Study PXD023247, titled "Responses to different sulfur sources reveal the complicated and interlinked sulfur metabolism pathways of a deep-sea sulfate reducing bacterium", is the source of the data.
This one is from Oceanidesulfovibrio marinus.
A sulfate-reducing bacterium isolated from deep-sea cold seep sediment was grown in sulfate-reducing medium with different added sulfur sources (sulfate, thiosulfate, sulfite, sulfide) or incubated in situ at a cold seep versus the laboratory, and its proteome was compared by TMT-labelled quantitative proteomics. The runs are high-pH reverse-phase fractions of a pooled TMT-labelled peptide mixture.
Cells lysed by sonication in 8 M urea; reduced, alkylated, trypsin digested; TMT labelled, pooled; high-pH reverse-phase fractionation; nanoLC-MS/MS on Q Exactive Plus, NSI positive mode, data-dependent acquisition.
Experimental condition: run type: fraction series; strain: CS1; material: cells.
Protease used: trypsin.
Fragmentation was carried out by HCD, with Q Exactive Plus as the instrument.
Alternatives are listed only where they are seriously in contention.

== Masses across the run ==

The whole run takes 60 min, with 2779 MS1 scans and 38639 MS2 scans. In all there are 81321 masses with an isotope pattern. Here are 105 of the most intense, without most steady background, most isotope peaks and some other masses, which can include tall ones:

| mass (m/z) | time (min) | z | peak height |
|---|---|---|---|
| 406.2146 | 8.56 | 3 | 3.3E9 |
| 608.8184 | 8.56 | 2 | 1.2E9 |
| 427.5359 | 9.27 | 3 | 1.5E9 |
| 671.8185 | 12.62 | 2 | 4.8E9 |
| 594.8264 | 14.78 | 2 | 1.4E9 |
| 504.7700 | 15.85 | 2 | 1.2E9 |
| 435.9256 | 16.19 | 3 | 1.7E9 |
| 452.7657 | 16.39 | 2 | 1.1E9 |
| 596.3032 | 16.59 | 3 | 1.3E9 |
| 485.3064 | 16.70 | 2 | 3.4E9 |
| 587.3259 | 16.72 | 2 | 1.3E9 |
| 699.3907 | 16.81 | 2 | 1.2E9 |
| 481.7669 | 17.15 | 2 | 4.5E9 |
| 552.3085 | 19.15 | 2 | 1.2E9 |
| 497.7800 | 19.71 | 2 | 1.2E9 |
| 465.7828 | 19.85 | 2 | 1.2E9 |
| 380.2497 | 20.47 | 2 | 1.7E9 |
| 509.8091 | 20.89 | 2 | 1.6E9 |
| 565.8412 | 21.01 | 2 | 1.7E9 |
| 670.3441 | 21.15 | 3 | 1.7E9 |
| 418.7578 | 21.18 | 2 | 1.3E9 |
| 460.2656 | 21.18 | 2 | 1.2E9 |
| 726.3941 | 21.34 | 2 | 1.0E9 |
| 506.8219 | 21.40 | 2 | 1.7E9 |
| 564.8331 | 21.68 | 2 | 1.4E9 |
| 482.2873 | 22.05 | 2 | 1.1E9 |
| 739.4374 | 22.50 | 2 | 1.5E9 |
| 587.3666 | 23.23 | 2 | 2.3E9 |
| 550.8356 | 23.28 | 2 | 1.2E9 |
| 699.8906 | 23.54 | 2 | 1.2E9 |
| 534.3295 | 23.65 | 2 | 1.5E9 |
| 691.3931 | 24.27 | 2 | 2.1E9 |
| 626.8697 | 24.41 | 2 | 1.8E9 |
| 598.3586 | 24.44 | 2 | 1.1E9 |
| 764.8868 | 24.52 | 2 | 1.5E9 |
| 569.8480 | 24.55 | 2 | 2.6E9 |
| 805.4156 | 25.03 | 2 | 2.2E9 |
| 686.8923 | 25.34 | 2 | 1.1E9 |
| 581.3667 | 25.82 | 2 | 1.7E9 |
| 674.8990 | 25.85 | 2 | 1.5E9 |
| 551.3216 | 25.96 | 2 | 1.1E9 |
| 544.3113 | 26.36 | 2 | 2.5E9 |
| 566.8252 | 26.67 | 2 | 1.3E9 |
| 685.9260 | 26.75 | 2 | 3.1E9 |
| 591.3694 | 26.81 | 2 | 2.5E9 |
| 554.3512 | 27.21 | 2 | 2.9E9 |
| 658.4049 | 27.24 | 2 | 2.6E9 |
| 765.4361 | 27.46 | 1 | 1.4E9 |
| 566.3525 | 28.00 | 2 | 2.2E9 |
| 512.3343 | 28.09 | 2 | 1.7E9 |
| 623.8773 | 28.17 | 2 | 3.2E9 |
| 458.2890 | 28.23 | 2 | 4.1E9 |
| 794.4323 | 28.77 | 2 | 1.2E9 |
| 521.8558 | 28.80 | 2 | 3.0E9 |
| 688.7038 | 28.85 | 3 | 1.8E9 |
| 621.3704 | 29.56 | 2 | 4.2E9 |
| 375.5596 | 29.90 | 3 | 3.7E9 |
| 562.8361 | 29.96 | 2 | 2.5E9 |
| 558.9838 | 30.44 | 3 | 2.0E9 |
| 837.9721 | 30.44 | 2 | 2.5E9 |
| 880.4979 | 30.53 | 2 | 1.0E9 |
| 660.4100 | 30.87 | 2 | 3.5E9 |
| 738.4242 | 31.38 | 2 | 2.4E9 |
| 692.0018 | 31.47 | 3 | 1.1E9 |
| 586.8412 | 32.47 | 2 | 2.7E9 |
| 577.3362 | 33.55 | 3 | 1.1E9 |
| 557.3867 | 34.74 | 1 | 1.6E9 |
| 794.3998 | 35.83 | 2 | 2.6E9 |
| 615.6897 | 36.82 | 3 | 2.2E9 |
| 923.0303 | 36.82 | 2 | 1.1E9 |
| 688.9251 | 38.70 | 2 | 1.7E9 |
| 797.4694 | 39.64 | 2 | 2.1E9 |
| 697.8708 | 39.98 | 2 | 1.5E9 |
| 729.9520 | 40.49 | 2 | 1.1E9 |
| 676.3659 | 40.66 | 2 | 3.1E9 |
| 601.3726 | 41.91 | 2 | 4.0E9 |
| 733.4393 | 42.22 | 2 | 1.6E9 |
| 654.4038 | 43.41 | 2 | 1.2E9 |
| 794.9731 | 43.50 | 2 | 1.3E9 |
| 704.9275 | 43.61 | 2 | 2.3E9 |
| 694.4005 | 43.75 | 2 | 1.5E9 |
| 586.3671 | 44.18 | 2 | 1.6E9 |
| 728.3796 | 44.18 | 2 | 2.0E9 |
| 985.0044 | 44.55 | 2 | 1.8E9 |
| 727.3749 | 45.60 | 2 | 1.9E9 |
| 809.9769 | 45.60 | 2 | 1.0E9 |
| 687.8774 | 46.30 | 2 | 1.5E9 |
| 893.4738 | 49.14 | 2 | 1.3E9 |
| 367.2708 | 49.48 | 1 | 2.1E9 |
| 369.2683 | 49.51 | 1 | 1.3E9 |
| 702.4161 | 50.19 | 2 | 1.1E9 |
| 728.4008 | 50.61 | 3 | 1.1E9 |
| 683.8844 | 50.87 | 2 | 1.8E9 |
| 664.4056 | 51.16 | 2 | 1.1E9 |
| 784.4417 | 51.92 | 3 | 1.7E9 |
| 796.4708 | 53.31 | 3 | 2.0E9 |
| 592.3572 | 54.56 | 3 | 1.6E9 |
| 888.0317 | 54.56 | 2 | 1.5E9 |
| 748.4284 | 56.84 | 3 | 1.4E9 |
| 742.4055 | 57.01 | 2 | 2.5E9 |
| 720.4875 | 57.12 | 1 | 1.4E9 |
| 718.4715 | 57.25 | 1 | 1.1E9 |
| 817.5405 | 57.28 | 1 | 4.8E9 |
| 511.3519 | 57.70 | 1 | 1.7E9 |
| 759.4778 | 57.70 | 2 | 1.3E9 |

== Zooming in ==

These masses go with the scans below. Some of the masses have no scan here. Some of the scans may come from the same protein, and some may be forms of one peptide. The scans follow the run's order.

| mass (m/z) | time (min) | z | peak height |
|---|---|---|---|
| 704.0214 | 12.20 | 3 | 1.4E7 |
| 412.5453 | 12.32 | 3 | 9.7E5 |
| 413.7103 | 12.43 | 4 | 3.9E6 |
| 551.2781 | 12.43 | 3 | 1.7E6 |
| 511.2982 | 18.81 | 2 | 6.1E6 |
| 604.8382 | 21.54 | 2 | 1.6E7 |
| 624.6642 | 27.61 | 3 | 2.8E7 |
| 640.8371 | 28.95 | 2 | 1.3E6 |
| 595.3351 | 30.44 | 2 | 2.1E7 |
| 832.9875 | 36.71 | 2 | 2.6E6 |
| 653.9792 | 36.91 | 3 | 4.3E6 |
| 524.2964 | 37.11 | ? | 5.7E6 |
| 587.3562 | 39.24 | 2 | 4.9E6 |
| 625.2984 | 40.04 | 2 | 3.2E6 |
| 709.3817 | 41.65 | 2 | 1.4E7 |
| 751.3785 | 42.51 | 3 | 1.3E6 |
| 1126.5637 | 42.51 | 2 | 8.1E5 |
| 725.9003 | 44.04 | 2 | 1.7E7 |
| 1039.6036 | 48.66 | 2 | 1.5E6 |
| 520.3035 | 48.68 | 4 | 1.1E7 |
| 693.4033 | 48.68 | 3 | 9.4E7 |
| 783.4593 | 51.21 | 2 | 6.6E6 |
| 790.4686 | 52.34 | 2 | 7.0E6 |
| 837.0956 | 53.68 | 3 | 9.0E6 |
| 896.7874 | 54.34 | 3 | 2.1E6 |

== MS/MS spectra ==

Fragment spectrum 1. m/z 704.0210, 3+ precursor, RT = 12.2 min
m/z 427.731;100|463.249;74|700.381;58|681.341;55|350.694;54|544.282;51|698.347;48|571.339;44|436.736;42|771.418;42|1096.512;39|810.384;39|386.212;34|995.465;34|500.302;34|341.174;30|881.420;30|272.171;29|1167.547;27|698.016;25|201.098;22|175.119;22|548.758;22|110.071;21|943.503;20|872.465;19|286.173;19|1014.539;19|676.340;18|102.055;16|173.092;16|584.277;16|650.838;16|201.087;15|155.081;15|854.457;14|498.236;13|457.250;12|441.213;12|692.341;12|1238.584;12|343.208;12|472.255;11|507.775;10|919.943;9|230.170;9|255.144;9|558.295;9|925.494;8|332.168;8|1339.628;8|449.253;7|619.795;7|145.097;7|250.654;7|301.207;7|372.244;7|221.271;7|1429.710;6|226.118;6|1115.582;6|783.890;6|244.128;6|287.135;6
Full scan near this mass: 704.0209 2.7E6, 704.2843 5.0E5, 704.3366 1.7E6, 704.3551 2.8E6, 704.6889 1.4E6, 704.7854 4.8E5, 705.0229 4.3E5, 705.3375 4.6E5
Annotated peaks: 700.381 b(5); 681.341 y(6); 544.282 y(5); 698.347 precursor-NH3^3; 571.339 b(4); 771.418 b(6); 1096.512 y(10); 810.384 y(7); 995.465 y(9); 500.302 b(3); 341.174 y(6)^2; 881.420 y(8); 272.171 y(2); 1167.547 y(11); 698.016 precursor-H2O^3; 175.119 y(1); 548.758 y(10)^2; 110.071 immonium H; 943.503 b(8); 872.465 b(7); 1014.539 b(9); 102.055 immonium E; 173.092 internal-AT; 584.277 y(11)^2; 201.087 internal-AE; 155.081 internal-AT-H2O; 854.457 b(7)-H2O; 498.236 y(9)^2; 457.250 y(4); 441.213 y(8)^2; 1238.584 y(12); 343.208 y(3); 919.943 b(17)^2; 230.170 cleaved tag; 255.144 y(2)-NH3; 925.494 b(8)-H2O; 332.168 y(6)-H2O^2; 1339.628 y(13); 619.795 y(12)^2; 145.097 internal-AT-CO; 301.207 b(1); 372.244 b(2); 1429.710 b(13); 226.118 internal-ATA-H2O; 1115.582 b(10); 783.890 b(14)^2; 244.128 internal-ATA; 287.135 internal-ATN
Assignment: [+229.1629]-AAQAEATAATNAEHSNAPR
Estimated confidence: 99%
From: Transcriptional regulator (E8L03_11425, A0ABX6NFV4)

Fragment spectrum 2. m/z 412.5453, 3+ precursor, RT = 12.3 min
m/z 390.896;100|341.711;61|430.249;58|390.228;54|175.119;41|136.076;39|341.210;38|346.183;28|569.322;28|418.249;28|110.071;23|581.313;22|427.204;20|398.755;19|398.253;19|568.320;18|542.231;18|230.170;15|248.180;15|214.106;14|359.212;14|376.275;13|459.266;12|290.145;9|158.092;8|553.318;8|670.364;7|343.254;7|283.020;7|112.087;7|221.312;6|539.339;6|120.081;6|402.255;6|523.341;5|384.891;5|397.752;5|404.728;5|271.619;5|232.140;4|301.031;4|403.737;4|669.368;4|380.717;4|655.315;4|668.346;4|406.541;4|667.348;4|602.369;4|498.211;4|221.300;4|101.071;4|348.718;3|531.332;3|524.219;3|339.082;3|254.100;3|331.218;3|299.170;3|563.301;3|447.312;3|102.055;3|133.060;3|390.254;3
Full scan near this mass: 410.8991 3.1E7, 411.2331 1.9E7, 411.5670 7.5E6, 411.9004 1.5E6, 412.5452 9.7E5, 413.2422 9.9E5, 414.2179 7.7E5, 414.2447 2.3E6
Annotated peaks: 175.119 y(1); 136.076 immonium Y; 418.249 b(2); 110.071 immonium H; 581.313 b(3); 427.204 y(3); 542.231 y(4); 230.170 cleaved tag; 214.106 y(3)^2; 290.145 y(2); 158.092 y(1)-NH3; 553.318 a(3); 112.087 immonium R-NH3; 271.619 y(4)^2; 655.315 y(5); 406.541 precursor-H2O^3; 524.219 y(4)-H2O; 331.218 b(1); 563.301 b(3)-H2O; 390.254 a(2)
Assignment: [+229.1629]-TSYLDHDR
Estimated confidence: 99%
From: Ectoine hydrolase DoeA (doeA, A0ABX6NH58)

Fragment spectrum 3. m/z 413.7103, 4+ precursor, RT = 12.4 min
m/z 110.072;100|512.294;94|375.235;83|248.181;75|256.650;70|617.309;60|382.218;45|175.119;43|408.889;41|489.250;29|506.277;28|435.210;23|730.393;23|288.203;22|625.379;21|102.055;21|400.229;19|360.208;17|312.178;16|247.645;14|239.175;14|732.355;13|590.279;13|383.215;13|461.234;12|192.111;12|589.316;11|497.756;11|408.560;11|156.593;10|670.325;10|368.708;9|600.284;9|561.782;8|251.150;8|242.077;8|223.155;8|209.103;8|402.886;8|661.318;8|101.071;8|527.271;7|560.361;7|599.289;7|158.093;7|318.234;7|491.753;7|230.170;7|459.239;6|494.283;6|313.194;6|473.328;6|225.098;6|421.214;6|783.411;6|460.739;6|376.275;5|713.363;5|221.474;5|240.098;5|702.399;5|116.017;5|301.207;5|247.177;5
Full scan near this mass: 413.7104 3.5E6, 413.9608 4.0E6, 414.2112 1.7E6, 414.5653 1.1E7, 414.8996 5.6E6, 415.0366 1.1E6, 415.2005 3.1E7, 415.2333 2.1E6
Annotated peaks: 110.072 immonium H; 175.119 y(1); 435.210 b(6)^2; 102.055 immonium E; 312.178 y(2); 732.355 b(5); 590.279 b(3); 383.215 y(3); 461.234 b(2); 192.111 y(3)^2; 156.593 y(2)^2; 670.325 y(6); 561.782 b(9)-H2O^2; 661.318 b(4); 527.271 b(8)^2; 599.289 y(5); 158.093 y(1)-NH3; 491.753 b(7)^2; 230.170 cleaved tag; 783.411 y(7); 460.739 y(8)^2; 301.207 b(1)
Assignment: [+229.1629]-AC[+57.0215]EAAHIASEAHR
Estimated confidence: 99%
From: Bifunctional protein FolD (folD, A0ABX6NIS6)

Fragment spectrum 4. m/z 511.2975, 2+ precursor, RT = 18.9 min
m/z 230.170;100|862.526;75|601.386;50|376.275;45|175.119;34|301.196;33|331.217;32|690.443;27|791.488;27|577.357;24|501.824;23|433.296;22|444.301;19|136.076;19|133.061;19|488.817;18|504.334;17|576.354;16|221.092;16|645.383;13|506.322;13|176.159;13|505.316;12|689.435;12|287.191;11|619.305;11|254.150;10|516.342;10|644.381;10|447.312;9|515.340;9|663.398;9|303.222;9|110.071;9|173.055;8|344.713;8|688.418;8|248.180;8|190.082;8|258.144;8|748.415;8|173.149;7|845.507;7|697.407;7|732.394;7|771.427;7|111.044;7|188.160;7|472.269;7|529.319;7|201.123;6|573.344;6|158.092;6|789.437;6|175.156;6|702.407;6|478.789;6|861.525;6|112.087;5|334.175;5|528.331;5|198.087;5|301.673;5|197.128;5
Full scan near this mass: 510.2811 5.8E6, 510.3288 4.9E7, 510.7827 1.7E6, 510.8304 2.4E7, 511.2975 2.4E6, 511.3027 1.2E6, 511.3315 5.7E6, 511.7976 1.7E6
Annotated peaks: 230.170 cleaved tag; 601.386 y(4); 376.275 y(1); 301.196 y(4)^2; 433.296 y(2); 136.076 immonium Y; 504.334 y(3); 221.092 b(2); 344.713 y(5)^2; 688.418 y(5); 258.144 internal-GLS; 334.175 b(3)
Assignment: YGLSPAGK[+229.1629]
Estimated confidence: 99%
From: Bifunctional protein FolD (folD, A0ABX6NIS6)

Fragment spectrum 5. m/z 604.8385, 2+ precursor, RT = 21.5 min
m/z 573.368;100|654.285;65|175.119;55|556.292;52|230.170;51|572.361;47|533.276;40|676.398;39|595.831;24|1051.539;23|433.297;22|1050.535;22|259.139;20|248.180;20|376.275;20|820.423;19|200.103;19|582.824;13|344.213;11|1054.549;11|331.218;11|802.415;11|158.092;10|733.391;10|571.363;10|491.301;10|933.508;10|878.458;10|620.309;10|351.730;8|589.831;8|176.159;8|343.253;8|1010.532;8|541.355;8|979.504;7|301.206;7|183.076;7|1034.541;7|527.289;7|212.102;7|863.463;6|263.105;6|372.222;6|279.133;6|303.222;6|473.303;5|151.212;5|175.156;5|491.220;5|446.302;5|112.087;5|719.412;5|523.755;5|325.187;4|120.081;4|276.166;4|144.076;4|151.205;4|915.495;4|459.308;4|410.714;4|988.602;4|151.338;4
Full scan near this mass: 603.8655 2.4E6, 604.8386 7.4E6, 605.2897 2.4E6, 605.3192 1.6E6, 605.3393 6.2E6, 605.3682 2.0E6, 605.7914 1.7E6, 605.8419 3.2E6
Annotated peaks: 175.119 y(1); 230.170 cleaved tag; 533.276 b(3); 676.398 y(6); 595.831 precursor-H2O^2; 259.139 y(2)-NH3; 820.423 b(6); 331.218 b(1); 802.415 b(6)-H2O; 158.092 y(1)-NH3; 733.391 b(5); 933.508 b(7); 878.458 y(8); 620.309 b(4); 372.222 y(3)-NH3; 303.222 a(1); 112.087 immonium R-NH3; 276.166 y(2); 915.495 b(7)-H2O
Assignment: [+229.1629]-TSDSLSLTR
Estimated confidence: 99%
From: histidine kinase (E8L03_20330, A0ABX6NKB4)

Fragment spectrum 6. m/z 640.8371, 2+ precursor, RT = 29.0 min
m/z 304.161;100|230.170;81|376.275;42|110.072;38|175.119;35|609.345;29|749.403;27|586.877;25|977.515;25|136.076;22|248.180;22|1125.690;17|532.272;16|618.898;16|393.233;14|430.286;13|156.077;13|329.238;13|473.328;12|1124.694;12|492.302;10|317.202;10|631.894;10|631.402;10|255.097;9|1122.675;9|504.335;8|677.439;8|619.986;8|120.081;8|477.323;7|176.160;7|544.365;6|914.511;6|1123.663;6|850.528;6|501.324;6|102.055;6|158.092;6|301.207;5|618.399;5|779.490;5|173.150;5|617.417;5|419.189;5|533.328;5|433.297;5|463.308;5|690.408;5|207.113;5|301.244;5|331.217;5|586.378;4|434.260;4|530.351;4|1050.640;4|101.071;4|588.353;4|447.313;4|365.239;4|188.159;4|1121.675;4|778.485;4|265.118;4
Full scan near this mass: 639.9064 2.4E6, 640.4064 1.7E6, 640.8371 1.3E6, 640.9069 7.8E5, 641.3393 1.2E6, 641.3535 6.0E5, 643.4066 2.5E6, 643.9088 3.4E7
Annotated peaks: 304.161 y(2); 230.170 cleaved tag; 175.119 y(1); 749.403 b(5); 977.515 b(7); 532.272 y(4); 120.081 immonium F; 102.055 immonium E; 158.092 y(1)-NH3; 419.189 y(3); 533.328 b(3); 434.260 b(2)
Assignment: [+229.1629]-GFVTDIN[+0.9840]ER
Estimated confidence: 99%
From: histidine kinase (DQK91_14225, A0A6P1ZHX9)

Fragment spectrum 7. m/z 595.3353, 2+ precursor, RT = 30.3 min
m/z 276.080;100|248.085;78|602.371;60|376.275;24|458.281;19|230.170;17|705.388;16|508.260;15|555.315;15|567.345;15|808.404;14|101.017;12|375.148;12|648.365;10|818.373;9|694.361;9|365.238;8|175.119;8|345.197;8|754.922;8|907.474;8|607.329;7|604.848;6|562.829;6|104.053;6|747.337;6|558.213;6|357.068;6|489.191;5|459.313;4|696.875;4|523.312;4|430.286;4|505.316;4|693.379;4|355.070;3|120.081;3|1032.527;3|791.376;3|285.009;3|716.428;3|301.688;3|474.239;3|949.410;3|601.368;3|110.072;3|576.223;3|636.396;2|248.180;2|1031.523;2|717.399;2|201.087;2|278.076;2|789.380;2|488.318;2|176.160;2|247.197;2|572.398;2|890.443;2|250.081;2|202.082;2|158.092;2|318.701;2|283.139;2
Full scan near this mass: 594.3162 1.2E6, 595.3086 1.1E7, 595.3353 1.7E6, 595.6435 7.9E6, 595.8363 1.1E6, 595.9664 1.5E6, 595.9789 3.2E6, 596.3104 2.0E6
Annotated peaks: 230.170 cleaved tag; 175.119 y(1); 716.428 y(6); 474.239 b(2); 789.380 b(5); 488.318 y(4); 158.092 y(1)-NH3
Assignment: [+229.1629]-EDVESIIR
Estimated confidence: 90%
From: histidine kinase (DQK91_14225, A0A6P1ZHX9)

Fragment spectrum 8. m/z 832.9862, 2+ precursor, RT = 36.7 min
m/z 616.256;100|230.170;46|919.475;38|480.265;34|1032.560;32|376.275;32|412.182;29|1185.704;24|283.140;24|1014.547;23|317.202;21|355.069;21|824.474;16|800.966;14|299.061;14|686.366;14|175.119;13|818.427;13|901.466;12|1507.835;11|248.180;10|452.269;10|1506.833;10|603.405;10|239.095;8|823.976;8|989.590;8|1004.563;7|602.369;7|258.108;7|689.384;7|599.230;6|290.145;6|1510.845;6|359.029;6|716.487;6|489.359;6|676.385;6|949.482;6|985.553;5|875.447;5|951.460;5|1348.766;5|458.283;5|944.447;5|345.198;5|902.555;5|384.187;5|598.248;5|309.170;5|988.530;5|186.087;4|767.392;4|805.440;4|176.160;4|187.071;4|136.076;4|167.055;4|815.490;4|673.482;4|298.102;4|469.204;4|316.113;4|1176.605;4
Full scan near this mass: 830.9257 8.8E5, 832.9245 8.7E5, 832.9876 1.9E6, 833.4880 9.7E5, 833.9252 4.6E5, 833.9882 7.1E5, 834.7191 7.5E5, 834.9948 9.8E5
Annotated peaks: 230.170 cleaved tag; 480.265 b(2); 376.275 y(1); 1185.704 y(9); 317.202 b(1); 824.474 precursor-NH3^2; 452.269 a(2); 603.405 y(3); 823.976 precursor-H2O^2; 989.590 y(7); 716.487 y(4); 489.359 y(2); 676.385 b(4); 949.482 b(7); 1348.766 y(10); 902.555 y(6); 136.076 immonium Y; 1176.605 b(9)
Assignment: [+229.1629]-SYPVSGEINLK[+229.1629]
Estimated confidence: 99%
From: Phosphomannomutase (E8L03_12980, A0ABX6NGN1)

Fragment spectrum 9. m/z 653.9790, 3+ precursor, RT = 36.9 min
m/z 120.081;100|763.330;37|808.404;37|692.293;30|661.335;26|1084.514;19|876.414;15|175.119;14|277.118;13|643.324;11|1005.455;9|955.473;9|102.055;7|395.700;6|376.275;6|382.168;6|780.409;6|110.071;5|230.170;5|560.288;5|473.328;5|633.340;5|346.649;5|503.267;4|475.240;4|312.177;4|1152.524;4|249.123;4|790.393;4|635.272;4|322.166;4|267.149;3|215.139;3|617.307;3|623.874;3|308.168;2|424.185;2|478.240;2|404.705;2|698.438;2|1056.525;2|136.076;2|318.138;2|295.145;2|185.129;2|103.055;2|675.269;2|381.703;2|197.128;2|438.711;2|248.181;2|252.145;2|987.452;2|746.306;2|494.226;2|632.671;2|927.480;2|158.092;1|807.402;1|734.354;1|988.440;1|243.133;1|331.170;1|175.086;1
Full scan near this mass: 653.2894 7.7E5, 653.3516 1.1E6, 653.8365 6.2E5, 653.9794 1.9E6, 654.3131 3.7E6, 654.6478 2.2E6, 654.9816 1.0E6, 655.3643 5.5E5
Annotated peaks: 120.081 immonium F; 763.330 y(6); 808.404 b(6); 692.293 y(5); 661.335 b(5); 1084.514 b(8); 876.414 y(7); 175.119 y(1); 277.118 internal-FE; 643.324 b(5)-H2O; 1005.455 y(8); 955.473 b(7); 102.055 immonium E; 382.168 y(6)^2; 780.409 a(6); 110.071 immonium H; 230.170 cleaved tag; 560.288 b(4); 633.340 a(5); 346.649 y(5)^2; 503.267 b(3); 475.240 y(3); 312.177 y(2); 1152.524 y(9); 249.123 internal-TF; 790.393 b(6)-H2O; 635.272 y(4); 267.149 internal-FF-CO; 215.139 internal-EI-CO; 424.185 internal-FFE; 1056.525 a(8); 136.076 immonium Y; 318.138 y(4)^2; 295.145 internal-FF; 185.129 internal-IA; 675.269 y(5)-NH3; 438.711 y(7)^2; 987.452 y(8)-H2O; 746.306 y(6)-NH3; 494.226 y(8)-H2O^2; 927.480 a(7); 158.092 y(1)-NH3; 243.133 internal-EI
Assignment: [+229.1629]-SGEGTFFEIAGC[+57.0215]YHR
Estimated confidence: 99%
From: Ectoine hydrolase DoeA (doeA, A0ABX6NH58)

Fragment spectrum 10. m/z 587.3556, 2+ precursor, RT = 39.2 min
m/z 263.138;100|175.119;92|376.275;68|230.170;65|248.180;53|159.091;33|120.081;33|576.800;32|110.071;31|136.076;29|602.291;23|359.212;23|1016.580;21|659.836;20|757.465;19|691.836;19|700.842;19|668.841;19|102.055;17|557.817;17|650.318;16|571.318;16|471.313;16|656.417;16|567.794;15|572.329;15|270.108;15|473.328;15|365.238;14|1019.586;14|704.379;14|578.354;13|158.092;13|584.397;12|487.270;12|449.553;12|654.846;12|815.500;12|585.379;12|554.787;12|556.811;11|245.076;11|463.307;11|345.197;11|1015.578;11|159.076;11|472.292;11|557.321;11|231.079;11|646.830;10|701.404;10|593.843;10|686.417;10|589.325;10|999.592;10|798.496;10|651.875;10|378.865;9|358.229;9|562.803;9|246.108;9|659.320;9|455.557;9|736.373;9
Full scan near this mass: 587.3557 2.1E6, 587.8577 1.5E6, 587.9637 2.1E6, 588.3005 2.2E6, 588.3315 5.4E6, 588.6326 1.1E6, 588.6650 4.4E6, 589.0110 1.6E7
Annotated peaks: 175.119 y(1); 230.170 cleaved tag; 359.212 b(1); 757.465 b(5); 102.055 immonium E; 571.318 y(5)-H2O; 656.417 b(4); 578.354 precursor-H2O^2; 158.092 y(1)-NH3; 815.500 y(7); 585.379 b(3); 472.292 b(2); 589.325 y(5); 999.592 b(7)
Assignment: [+229.1629]-ELLATLER
Estimated confidence: 98%
From: histidine kinase (DQK91_14225, A0A6P1ZHX9)

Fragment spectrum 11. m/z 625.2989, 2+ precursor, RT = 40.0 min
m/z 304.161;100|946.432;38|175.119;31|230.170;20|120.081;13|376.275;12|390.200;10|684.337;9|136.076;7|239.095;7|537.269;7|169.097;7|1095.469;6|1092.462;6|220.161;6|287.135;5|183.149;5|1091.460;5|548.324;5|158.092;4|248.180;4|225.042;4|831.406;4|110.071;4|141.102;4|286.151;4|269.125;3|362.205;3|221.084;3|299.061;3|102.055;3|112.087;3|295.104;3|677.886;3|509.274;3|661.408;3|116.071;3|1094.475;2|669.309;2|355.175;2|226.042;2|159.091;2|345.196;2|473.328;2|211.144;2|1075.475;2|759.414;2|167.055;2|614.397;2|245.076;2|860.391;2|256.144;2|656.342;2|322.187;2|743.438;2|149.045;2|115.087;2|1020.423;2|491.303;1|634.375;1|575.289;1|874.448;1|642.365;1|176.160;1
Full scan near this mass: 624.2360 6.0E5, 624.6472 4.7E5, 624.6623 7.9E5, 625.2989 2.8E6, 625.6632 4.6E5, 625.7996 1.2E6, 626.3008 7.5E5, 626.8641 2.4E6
Annotated peaks: 304.161 y(2); 946.432 b(5); 175.119 y(1); 230.170 cleaved tag; 120.081 immonium F; 390.200 b(1); 684.337 b(3); 537.269 b(2); 287.135 y(2)-NH3; 158.092 y(1)-NH3; 831.406 b(4); 286.151 y(2)-H2O; 362.205 a(1); 102.055 immonium E; 112.087 immonium R-NH3; 509.274 a(2); 1075.475 b(6); 245.076 internal-DE; 860.391 y(6); 656.342 a(3)
Assignment: [+229.1629]-C[+57.0215]FFFDER
Estimated confidence: 98%
From: Phosphomannomutase (E8L03_12980, A0ABX6NGN1)

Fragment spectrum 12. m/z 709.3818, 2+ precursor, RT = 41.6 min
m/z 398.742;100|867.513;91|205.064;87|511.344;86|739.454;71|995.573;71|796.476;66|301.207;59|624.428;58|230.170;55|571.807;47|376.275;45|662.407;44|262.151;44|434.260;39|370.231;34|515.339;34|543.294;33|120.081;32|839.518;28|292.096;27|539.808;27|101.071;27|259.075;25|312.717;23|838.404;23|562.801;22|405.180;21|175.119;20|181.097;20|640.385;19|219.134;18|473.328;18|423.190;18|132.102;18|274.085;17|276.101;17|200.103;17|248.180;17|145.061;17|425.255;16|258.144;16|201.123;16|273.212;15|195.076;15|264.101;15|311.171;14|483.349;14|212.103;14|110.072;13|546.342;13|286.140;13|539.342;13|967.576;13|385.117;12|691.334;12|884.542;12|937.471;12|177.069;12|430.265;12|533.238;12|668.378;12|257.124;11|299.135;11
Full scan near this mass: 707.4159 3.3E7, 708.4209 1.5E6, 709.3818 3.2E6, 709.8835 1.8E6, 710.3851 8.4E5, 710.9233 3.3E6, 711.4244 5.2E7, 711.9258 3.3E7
Annotated peaks: no ion series assigned
Assignment: no reliable match

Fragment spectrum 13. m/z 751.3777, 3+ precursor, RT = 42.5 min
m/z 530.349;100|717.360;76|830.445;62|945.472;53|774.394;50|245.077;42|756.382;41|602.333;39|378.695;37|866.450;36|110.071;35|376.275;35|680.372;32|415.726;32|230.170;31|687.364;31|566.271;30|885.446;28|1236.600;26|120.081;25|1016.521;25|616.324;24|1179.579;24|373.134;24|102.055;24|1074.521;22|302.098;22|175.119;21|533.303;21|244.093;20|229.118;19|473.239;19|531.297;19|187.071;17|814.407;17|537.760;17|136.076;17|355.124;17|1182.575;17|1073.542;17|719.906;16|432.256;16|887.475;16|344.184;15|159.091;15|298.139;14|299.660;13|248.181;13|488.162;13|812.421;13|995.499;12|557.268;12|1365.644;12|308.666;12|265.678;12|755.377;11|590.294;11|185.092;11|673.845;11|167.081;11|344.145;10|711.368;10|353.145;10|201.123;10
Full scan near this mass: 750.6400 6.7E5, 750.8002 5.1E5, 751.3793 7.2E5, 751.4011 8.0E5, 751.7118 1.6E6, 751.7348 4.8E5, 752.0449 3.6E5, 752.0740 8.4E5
Annotated peaks: 774.394 b(6); 756.382 b(6)-H2O; 866.450 y(7); 680.372 y(6); 230.170 cleaved tag; 687.364 b(5); 1236.600 y(11); 120.081 immonium F; 1016.521 b(8); 616.324 b(4); 1179.579 y(10); 102.055 immonium E; 175.119 y(1); 533.303 y(5); 1073.542 b(9); 432.256 y(4); 887.475 b(7); 159.091 immonium W; 995.499 y(8); 1365.644 y(12); 590.294 y(10)^2
Assignment: [+229.1629]-NGSQASIEGPSEWFTGTVR
Estimated confidence: 99%
From: Cupin domain-containing protein (E8L03_07240, A0ABX6NDQ4)

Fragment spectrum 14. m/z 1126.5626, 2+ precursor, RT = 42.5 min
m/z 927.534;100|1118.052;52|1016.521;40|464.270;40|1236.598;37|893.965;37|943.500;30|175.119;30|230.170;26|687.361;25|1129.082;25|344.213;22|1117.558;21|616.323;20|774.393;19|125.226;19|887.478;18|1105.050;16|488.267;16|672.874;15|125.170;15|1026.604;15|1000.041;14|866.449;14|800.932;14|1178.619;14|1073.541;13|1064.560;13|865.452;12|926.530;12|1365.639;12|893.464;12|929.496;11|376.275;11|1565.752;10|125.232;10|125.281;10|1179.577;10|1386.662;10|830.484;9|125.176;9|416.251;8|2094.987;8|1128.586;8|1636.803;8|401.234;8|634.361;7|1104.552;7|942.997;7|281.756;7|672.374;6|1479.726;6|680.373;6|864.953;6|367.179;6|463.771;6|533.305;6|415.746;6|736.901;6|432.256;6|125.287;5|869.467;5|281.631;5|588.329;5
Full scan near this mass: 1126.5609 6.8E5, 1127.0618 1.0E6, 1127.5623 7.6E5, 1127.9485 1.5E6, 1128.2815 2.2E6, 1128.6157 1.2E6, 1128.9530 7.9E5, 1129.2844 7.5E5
Same neutral mass as scan 13, in a different charge state and at about the same time. Recurring here: scan 13's y(1), y(4), y(5), y(6), y(7), y(10), y(11) and y(12).
Annotated peaks: 1118.052 precursor-NH3^2; 1016.521 b(8); 1236.598 y(11); 175.119 y(1); 230.170 cleaved tag; 687.361 b(5); 344.213 b(1); 1117.558 precursor-H2O^2; 616.323 b(4); 774.393 b(6); 887.478 b(7); 488.267 b(3); 866.449 y(7); 1073.541 b(9); 1365.639 y(12); 1565.752 y(14); 1179.577 y(10); 1386.662 b(12); 1636.803 y(15); 401.234 b(2); 680.373 y(6); 533.305 y(5); 432.256 y(4); 869.467 b(7)-H2O; 588.329 a(4)
Assignment: [+229.1629]-NGSQASIEGPSEWFTGTVR
Estimated confidence: 99%
From: Cupin domain-containing protein (E8L03_07240, A0ABX6NDQ4)

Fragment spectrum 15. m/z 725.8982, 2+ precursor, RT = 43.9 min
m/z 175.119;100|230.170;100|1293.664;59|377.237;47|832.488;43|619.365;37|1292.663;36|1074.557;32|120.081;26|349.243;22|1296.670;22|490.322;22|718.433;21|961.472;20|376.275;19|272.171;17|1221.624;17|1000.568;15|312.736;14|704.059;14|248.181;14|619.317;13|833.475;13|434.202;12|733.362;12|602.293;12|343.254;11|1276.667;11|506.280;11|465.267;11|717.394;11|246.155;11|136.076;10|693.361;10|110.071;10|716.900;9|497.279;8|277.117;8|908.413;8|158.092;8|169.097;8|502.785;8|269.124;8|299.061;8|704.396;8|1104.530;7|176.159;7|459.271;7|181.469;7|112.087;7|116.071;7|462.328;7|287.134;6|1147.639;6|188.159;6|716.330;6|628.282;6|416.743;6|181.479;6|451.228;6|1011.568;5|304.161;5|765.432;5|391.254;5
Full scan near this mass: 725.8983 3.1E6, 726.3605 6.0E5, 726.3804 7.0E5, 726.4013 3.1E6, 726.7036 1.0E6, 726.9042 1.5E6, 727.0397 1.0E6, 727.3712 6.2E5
Annotated peaks: 175.119 y(1); 230.170 cleaved tag; 377.237 b(1); 619.365 b(3); 1074.557 y(9); 120.081 immonium F; 349.243 a(1); 490.322 b(2); 718.433 b(4); 961.472 y(8); 1000.568 b(7); 619.317 y(5); 434.202 y(3)-NH3; 733.362 y(6); 602.293 y(5)-NH3; 1276.667 b(9); 277.117 internal-FE; 158.092 y(1)-NH3; 169.097 internal-PA; 112.087 immonium R-NH3; 462.328 a(2); 287.134 y(2)-NH3; 1147.639 b(8); 716.330 y(6)-NH3; 451.228 y(3); 304.161 y(2)
Assignment: [+229.1629]-FLEVNPAFER
Estimated confidence: 99%
From: histidine kinase (E8L03_20330, A0ABX6NKB4)

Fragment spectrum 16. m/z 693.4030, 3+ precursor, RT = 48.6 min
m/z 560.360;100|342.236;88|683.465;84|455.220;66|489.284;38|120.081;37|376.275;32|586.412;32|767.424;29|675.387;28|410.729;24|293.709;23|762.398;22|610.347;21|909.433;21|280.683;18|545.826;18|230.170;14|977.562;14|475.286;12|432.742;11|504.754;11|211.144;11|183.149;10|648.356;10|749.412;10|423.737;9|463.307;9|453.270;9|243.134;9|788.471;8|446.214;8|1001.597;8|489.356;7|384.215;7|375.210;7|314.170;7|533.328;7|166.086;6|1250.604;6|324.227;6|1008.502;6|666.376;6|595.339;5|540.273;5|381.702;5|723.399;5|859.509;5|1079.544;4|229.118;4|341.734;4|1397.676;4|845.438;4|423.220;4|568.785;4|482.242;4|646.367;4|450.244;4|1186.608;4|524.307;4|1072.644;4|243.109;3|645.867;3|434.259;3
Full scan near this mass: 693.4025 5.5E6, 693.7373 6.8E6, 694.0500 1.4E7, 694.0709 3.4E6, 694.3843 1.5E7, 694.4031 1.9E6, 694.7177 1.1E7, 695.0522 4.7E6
Annotated peaks: 560.360 y(3); 489.284 b(7)^2; 376.275 y(1); 767.424 b(5); 675.387 y(4); 610.347 b(9)^2; 280.683 y(3)^2; 545.826 b(8)^2; 230.170 cleaved tag; 977.562 b(7); 432.742 b(6)^2; 749.412 b(5)-H2O; 423.737 b(6)-H2O^2; 463.307 y(2); 453.270 internal-PLLE; 788.471 y(5); 384.215 b(5)^2; 375.210 b(5)-H2O^2; 314.170 internal-LEA; 324.227 internal-PLL; 666.376 b(4); 595.339 b(3); 859.509 y(6); 646.367 b(10)^2 isotope; 524.307 internal-PLLEA; 1072.644 b(8)-H2O; 645.867 b(10)^2
Assignment: [+229.1629]-HLDATPLLEAIDPSK[+229.1629]
Estimated confidence: 99%
From: Bifunctional protein FolD (folD, A0ABX6NIS6)
Likely co-fragmented peptide: [+229.1629]-GFVDNM[+15.9949]VAGGGFPPIK[+229.1629] [z=3] - 434.259 b(2); 489.356 y(2); 533.328 b(3); 586.412 y(3); 648.356 b(4); 683.465 y(4); 762.398 b(5); 909.433 b(6); 1001.597 y(8); 1008.502 b(7); 1079.544 b(8); 1250.604 b(11); 1397.676 b(12)

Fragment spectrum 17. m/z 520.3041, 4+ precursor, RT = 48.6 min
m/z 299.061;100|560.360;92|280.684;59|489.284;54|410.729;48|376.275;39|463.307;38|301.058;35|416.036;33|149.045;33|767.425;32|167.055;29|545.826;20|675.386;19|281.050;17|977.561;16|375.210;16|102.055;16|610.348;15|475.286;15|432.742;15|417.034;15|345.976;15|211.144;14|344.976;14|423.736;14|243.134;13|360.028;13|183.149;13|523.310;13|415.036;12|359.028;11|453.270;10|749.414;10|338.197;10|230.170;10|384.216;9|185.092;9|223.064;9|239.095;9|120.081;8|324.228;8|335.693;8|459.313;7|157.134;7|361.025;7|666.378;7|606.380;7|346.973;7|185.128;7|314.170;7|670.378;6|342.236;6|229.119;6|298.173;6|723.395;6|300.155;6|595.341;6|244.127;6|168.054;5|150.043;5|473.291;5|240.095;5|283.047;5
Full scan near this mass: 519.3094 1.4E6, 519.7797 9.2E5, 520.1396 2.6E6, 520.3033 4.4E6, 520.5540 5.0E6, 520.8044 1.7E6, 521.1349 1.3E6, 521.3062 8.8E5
The same neutral mass as scan 16, in a different charge state and at about the same time. Shared peaks include that scan's b(7)^2, b(8)^2, b(9)^2, y(1), y(2), y(3), y(3)^2 and y(4).
Annotated peaks: 560.360 y(3); 280.684 y(3)^2; 489.284 b(7)^2; 376.275 y(1); 463.307 y(2); 767.425 b(5); 545.826 b(8)^2; 675.386 y(4); 977.561 b(7); 375.210 b(5)-H2O^2; 102.055 immonium E; 610.348 b(9)^2; 432.742 b(6)^2; 211.144 internal-PL; 423.736 b(6)-H2O^2; 243.134 internal-LE; 183.149 internal-PL-CO; 453.270 internal-PLLE; 749.414 b(5)-H2O; 338.197 y(4)^2; 230.170 cleaved tag; 384.216 b(5)^2; 185.092 internal-PS; 324.228 internal-PLL; 157.134 internal-AI-CO; 666.378 b(4); 185.128 internal-AI; 314.170 internal-LEA; 229.119 internal-LD; 298.173 b(3)^2; 300.155 internal-LDA; 595.341 b(3)
Assignment: [+229.1629]-HLDATPLLEAIDPSK[+229.1629]
Estimated confidence: 99%
From: Bifunctional protein FolD (folD, A0ABX6NIS6)

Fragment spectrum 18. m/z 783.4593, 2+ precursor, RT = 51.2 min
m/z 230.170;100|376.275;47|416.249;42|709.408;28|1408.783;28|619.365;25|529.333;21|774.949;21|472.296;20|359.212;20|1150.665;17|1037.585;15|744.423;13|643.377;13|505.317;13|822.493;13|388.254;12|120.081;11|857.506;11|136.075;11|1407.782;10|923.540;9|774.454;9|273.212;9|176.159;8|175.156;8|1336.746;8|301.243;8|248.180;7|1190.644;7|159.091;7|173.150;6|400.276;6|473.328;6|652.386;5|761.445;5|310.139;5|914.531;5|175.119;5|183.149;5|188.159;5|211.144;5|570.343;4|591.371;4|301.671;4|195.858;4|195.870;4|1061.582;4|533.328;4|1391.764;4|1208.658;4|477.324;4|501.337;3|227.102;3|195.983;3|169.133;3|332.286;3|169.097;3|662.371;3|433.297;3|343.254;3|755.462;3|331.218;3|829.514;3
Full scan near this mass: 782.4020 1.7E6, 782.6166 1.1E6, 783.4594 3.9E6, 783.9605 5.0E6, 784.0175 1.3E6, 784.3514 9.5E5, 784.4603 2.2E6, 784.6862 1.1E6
Annotated peaks: 230.170 cleaved tag; 376.275 y(1); 416.249 b(1); 709.408 y(4); 529.333 b(2); 774.949 precursor-NH3^2; 1150.665 y(8); 1037.585 y(7); 744.423 b(4); 643.377 b(3); 505.317 y(2); 822.493 y(5); 388.254 a(1); 120.081 immonium F; 857.506 b(5); 923.540 y(6); 774.454 precursor-H2O^2; 1190.644 b(8); 159.091 immonium W; 652.386 y(3); 914.531 b(6); 501.337 a(2); 829.514 a(5)
Assignment: [+229.1629]-WLNTLGFEK[+229.1629]
Estimated confidence: 99%
From: histidine kinase (E8L03_20330, A0ABX6NKB4)

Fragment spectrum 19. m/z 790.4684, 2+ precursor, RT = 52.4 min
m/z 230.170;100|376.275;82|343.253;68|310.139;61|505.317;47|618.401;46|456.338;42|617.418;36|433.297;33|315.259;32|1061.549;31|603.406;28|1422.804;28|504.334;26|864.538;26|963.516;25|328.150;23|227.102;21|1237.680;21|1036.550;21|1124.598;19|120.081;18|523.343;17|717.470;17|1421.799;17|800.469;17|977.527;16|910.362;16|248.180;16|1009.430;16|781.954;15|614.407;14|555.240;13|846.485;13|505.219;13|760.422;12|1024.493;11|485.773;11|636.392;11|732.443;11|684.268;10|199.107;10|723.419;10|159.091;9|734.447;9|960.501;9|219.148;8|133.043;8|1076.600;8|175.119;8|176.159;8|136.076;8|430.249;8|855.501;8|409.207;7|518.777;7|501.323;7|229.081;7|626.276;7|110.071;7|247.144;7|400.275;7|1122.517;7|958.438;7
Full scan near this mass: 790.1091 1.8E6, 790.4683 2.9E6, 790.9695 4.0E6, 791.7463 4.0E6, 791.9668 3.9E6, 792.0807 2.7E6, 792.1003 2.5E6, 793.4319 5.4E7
Annotated peaks: 230.170 cleaved tag; 376.275 y(1); 343.253 b(1); 456.338 b(2); 617.418 y(4); 433.297 y(2); 315.259 a(1); 603.406 b(3); 504.334 y(3); 963.516 b(6); 1237.680 y(9); 1124.598 y(8); 120.081 immonium F; 977.527 y(7); 781.954 precursor-NH3^2; 846.485 y(6); 732.443 y(5); 734.447 b(4); 960.501 y(7)-NH3; 1076.600 b(7)
Assignment: [+229.1629]-ILFMNDIAGK[+229.1629]
Estimated confidence: 99%
From: histidine kinase (E8L03_20330, A0ABX6NKB4)

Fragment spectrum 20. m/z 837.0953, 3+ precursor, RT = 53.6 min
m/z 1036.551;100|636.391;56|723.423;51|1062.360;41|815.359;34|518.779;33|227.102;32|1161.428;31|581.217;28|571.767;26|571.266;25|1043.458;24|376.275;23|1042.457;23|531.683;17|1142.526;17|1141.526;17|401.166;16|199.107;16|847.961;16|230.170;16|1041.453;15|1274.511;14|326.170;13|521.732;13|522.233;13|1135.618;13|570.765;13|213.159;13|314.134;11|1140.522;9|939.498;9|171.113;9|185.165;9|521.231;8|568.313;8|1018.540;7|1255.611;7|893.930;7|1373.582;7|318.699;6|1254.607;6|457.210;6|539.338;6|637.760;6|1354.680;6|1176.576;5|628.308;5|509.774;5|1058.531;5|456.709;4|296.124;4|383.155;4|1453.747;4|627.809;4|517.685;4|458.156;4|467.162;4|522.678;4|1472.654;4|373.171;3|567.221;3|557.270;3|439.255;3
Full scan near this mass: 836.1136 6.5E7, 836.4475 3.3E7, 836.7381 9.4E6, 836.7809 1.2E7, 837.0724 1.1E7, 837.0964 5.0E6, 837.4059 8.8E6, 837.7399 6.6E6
Annotated peaks: no ion series assigned
Assignment: not identified

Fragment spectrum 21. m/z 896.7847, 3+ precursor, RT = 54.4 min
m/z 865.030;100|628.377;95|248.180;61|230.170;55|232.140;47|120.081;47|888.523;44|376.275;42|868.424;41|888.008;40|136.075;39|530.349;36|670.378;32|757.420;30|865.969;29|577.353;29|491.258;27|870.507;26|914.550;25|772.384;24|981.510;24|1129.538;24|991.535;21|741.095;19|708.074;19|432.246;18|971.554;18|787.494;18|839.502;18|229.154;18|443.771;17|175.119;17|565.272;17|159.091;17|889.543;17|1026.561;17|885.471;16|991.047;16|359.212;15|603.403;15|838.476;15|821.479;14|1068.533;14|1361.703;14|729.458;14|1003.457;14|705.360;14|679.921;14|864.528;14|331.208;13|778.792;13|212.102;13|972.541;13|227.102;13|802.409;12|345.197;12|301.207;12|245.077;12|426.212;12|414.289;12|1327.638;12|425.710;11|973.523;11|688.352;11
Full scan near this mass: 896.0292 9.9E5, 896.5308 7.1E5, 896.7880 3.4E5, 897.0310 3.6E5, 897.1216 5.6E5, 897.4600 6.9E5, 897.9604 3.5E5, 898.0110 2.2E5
Annotated peaks: 628.377 y(6); 230.170 cleaved tag; 232.140 y(2); 120.081 immonium F; 868.424 b(6); 136.075 immonium Y; 757.420 y(7); 870.507 y(8); 981.510 b(7); 971.554 y(9); 175.119 y(1); 1068.533 b(8); 1361.703 y(12); 705.360 b(5); 331.208 y(3); 1327.638 b(10)
Assignment: [+229.1629]-GTSETYLSC[+57.0215]VFDQTLEPSLVGR
Estimated confidence: 99%
From: MiaB/RimO family radical SAM methylthiotransferase (E8L03_19075, A0ABX6NKZ7)

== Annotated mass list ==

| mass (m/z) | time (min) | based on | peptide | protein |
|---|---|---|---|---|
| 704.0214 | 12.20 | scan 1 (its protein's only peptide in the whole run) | [+229.1629]-AAQAEATAATNAEHSNAPR | Transcriptional regulator (A0ABX6NFV4) (rests on one peptide) |
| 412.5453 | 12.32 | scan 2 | [+229.1629]-TSYLDHDR | doeA |
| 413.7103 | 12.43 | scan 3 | [+229.1629]-AC[+57.0215]EAAHIASEAHR | folD |
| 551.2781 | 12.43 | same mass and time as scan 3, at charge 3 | [+229.1629]-AC[+57.0215]EAAHIASEAHR | folD |
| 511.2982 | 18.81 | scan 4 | YGLSPAGK[+229.1629] | folD |
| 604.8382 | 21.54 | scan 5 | [+229.1629]-TSDSLSLTR | histidine kinase (A0ABX6NKB4) |
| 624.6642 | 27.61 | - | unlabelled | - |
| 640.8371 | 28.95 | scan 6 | [+229.1629]-GFVTDIN[+0.9840]ER | histidine kinase (A0A6P1ZHX9) |
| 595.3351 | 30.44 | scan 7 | [+229.1629]-EDVESIIR | histidine kinase (A0A6P1ZHX9) |
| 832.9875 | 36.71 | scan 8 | [+229.1629]-SYPVSGEINLK[+229.1629] | Phosphomannomutase (A0ABX6NGN1) |
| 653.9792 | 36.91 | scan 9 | [+229.1629]-SGEGTFFEIAGC[+57.0215]YHR | doeA |
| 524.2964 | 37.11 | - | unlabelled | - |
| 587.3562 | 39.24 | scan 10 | [+229.1629]-ELLATLER | histidine kinase (A0A6P1ZHX9) |
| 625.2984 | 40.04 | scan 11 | [+229.1629]-C[+57.0215]FFFDER | Phosphomannomutase (A0ABX6NGN1) |
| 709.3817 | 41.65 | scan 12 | unlabelled | - |
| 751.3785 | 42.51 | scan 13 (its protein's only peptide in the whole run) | [+229.1629]-NGSQASIEGPSEWFTGTVR | Cupin domain-containing protein (A0ABX6NDQ4) (rests on one peptide) |
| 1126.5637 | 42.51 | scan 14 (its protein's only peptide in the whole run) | [+229.1629]-NGSQASIEGPSEWFTGTVR | Cupin domain-containing protein (A0ABX6NDQ4) (rests on one peptide) |
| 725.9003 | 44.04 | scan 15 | [+229.1629]-FLEVNPAFER | histidine kinase (A0ABX6NKB4) |
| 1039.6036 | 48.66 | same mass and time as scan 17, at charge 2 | [+229.1629]-HLDATPLLEAIDPSK[+229.1629] | folD |
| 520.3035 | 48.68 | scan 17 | [+229.1629]-HLDATPLLEAIDPSK[+229.1629] | folD |
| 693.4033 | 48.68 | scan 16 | [+229.1629]-HLDATPLLEAIDPSK[+229.1629] | folD |
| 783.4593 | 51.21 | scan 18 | [+229.1629]-WLNTLGFEK[+229.1629] | histidine kinase (A0ABX6NKB4) |
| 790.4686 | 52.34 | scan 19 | [+229.1629]-ILFMNDIAGK[+229.1629] | histidine kinase (A0ABX6NKB4) |
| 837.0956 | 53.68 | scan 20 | unlabelled | - |
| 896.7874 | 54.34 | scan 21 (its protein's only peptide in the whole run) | [+229.1629]-GTSETYLSC[+57.0215]VFDQTLEPSLVGR | MiaB/RimO family radical SAM methylthiotransferase (A0ABX6NKZ7) (rests on one peptide) |

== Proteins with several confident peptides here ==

- Scans 2 and 9: 2 peptides of Ectoine hydrolase DoeA (doeA, A0ABX6NH58). These scans cover residues 83-90 and 245-259 of its 396 residues.
- Scans 3, 4, 16 and 17: 3 peptides of Bifunctional protein FolD (folD, A0ABX6NIS6). These scans cover residues 55-67, 102-116 and 151-158 of its 287 residues.
- Scans 5, 15, 18 and 19: 4 peptides of histidine kinase (E8L03_20330, A0ABX6NKB4). These scans cover residues 12-20, 66-75, 195-204 and 319-327 of its 804 residues.
- Scans 6, 7 and 10: 3 peptides of histidine kinase (DQK91_14225, A0A6P1ZHX9). These scans cover residues 216-223, 263-271 and 279-286 of its 495 residues.
- Scans 8 and 11: 2 peptides of Phosphomannomutase (E8L03_12980, A0ABX6NGN1). These scans cover residues 241-247 and 362-372 of its 450 residues.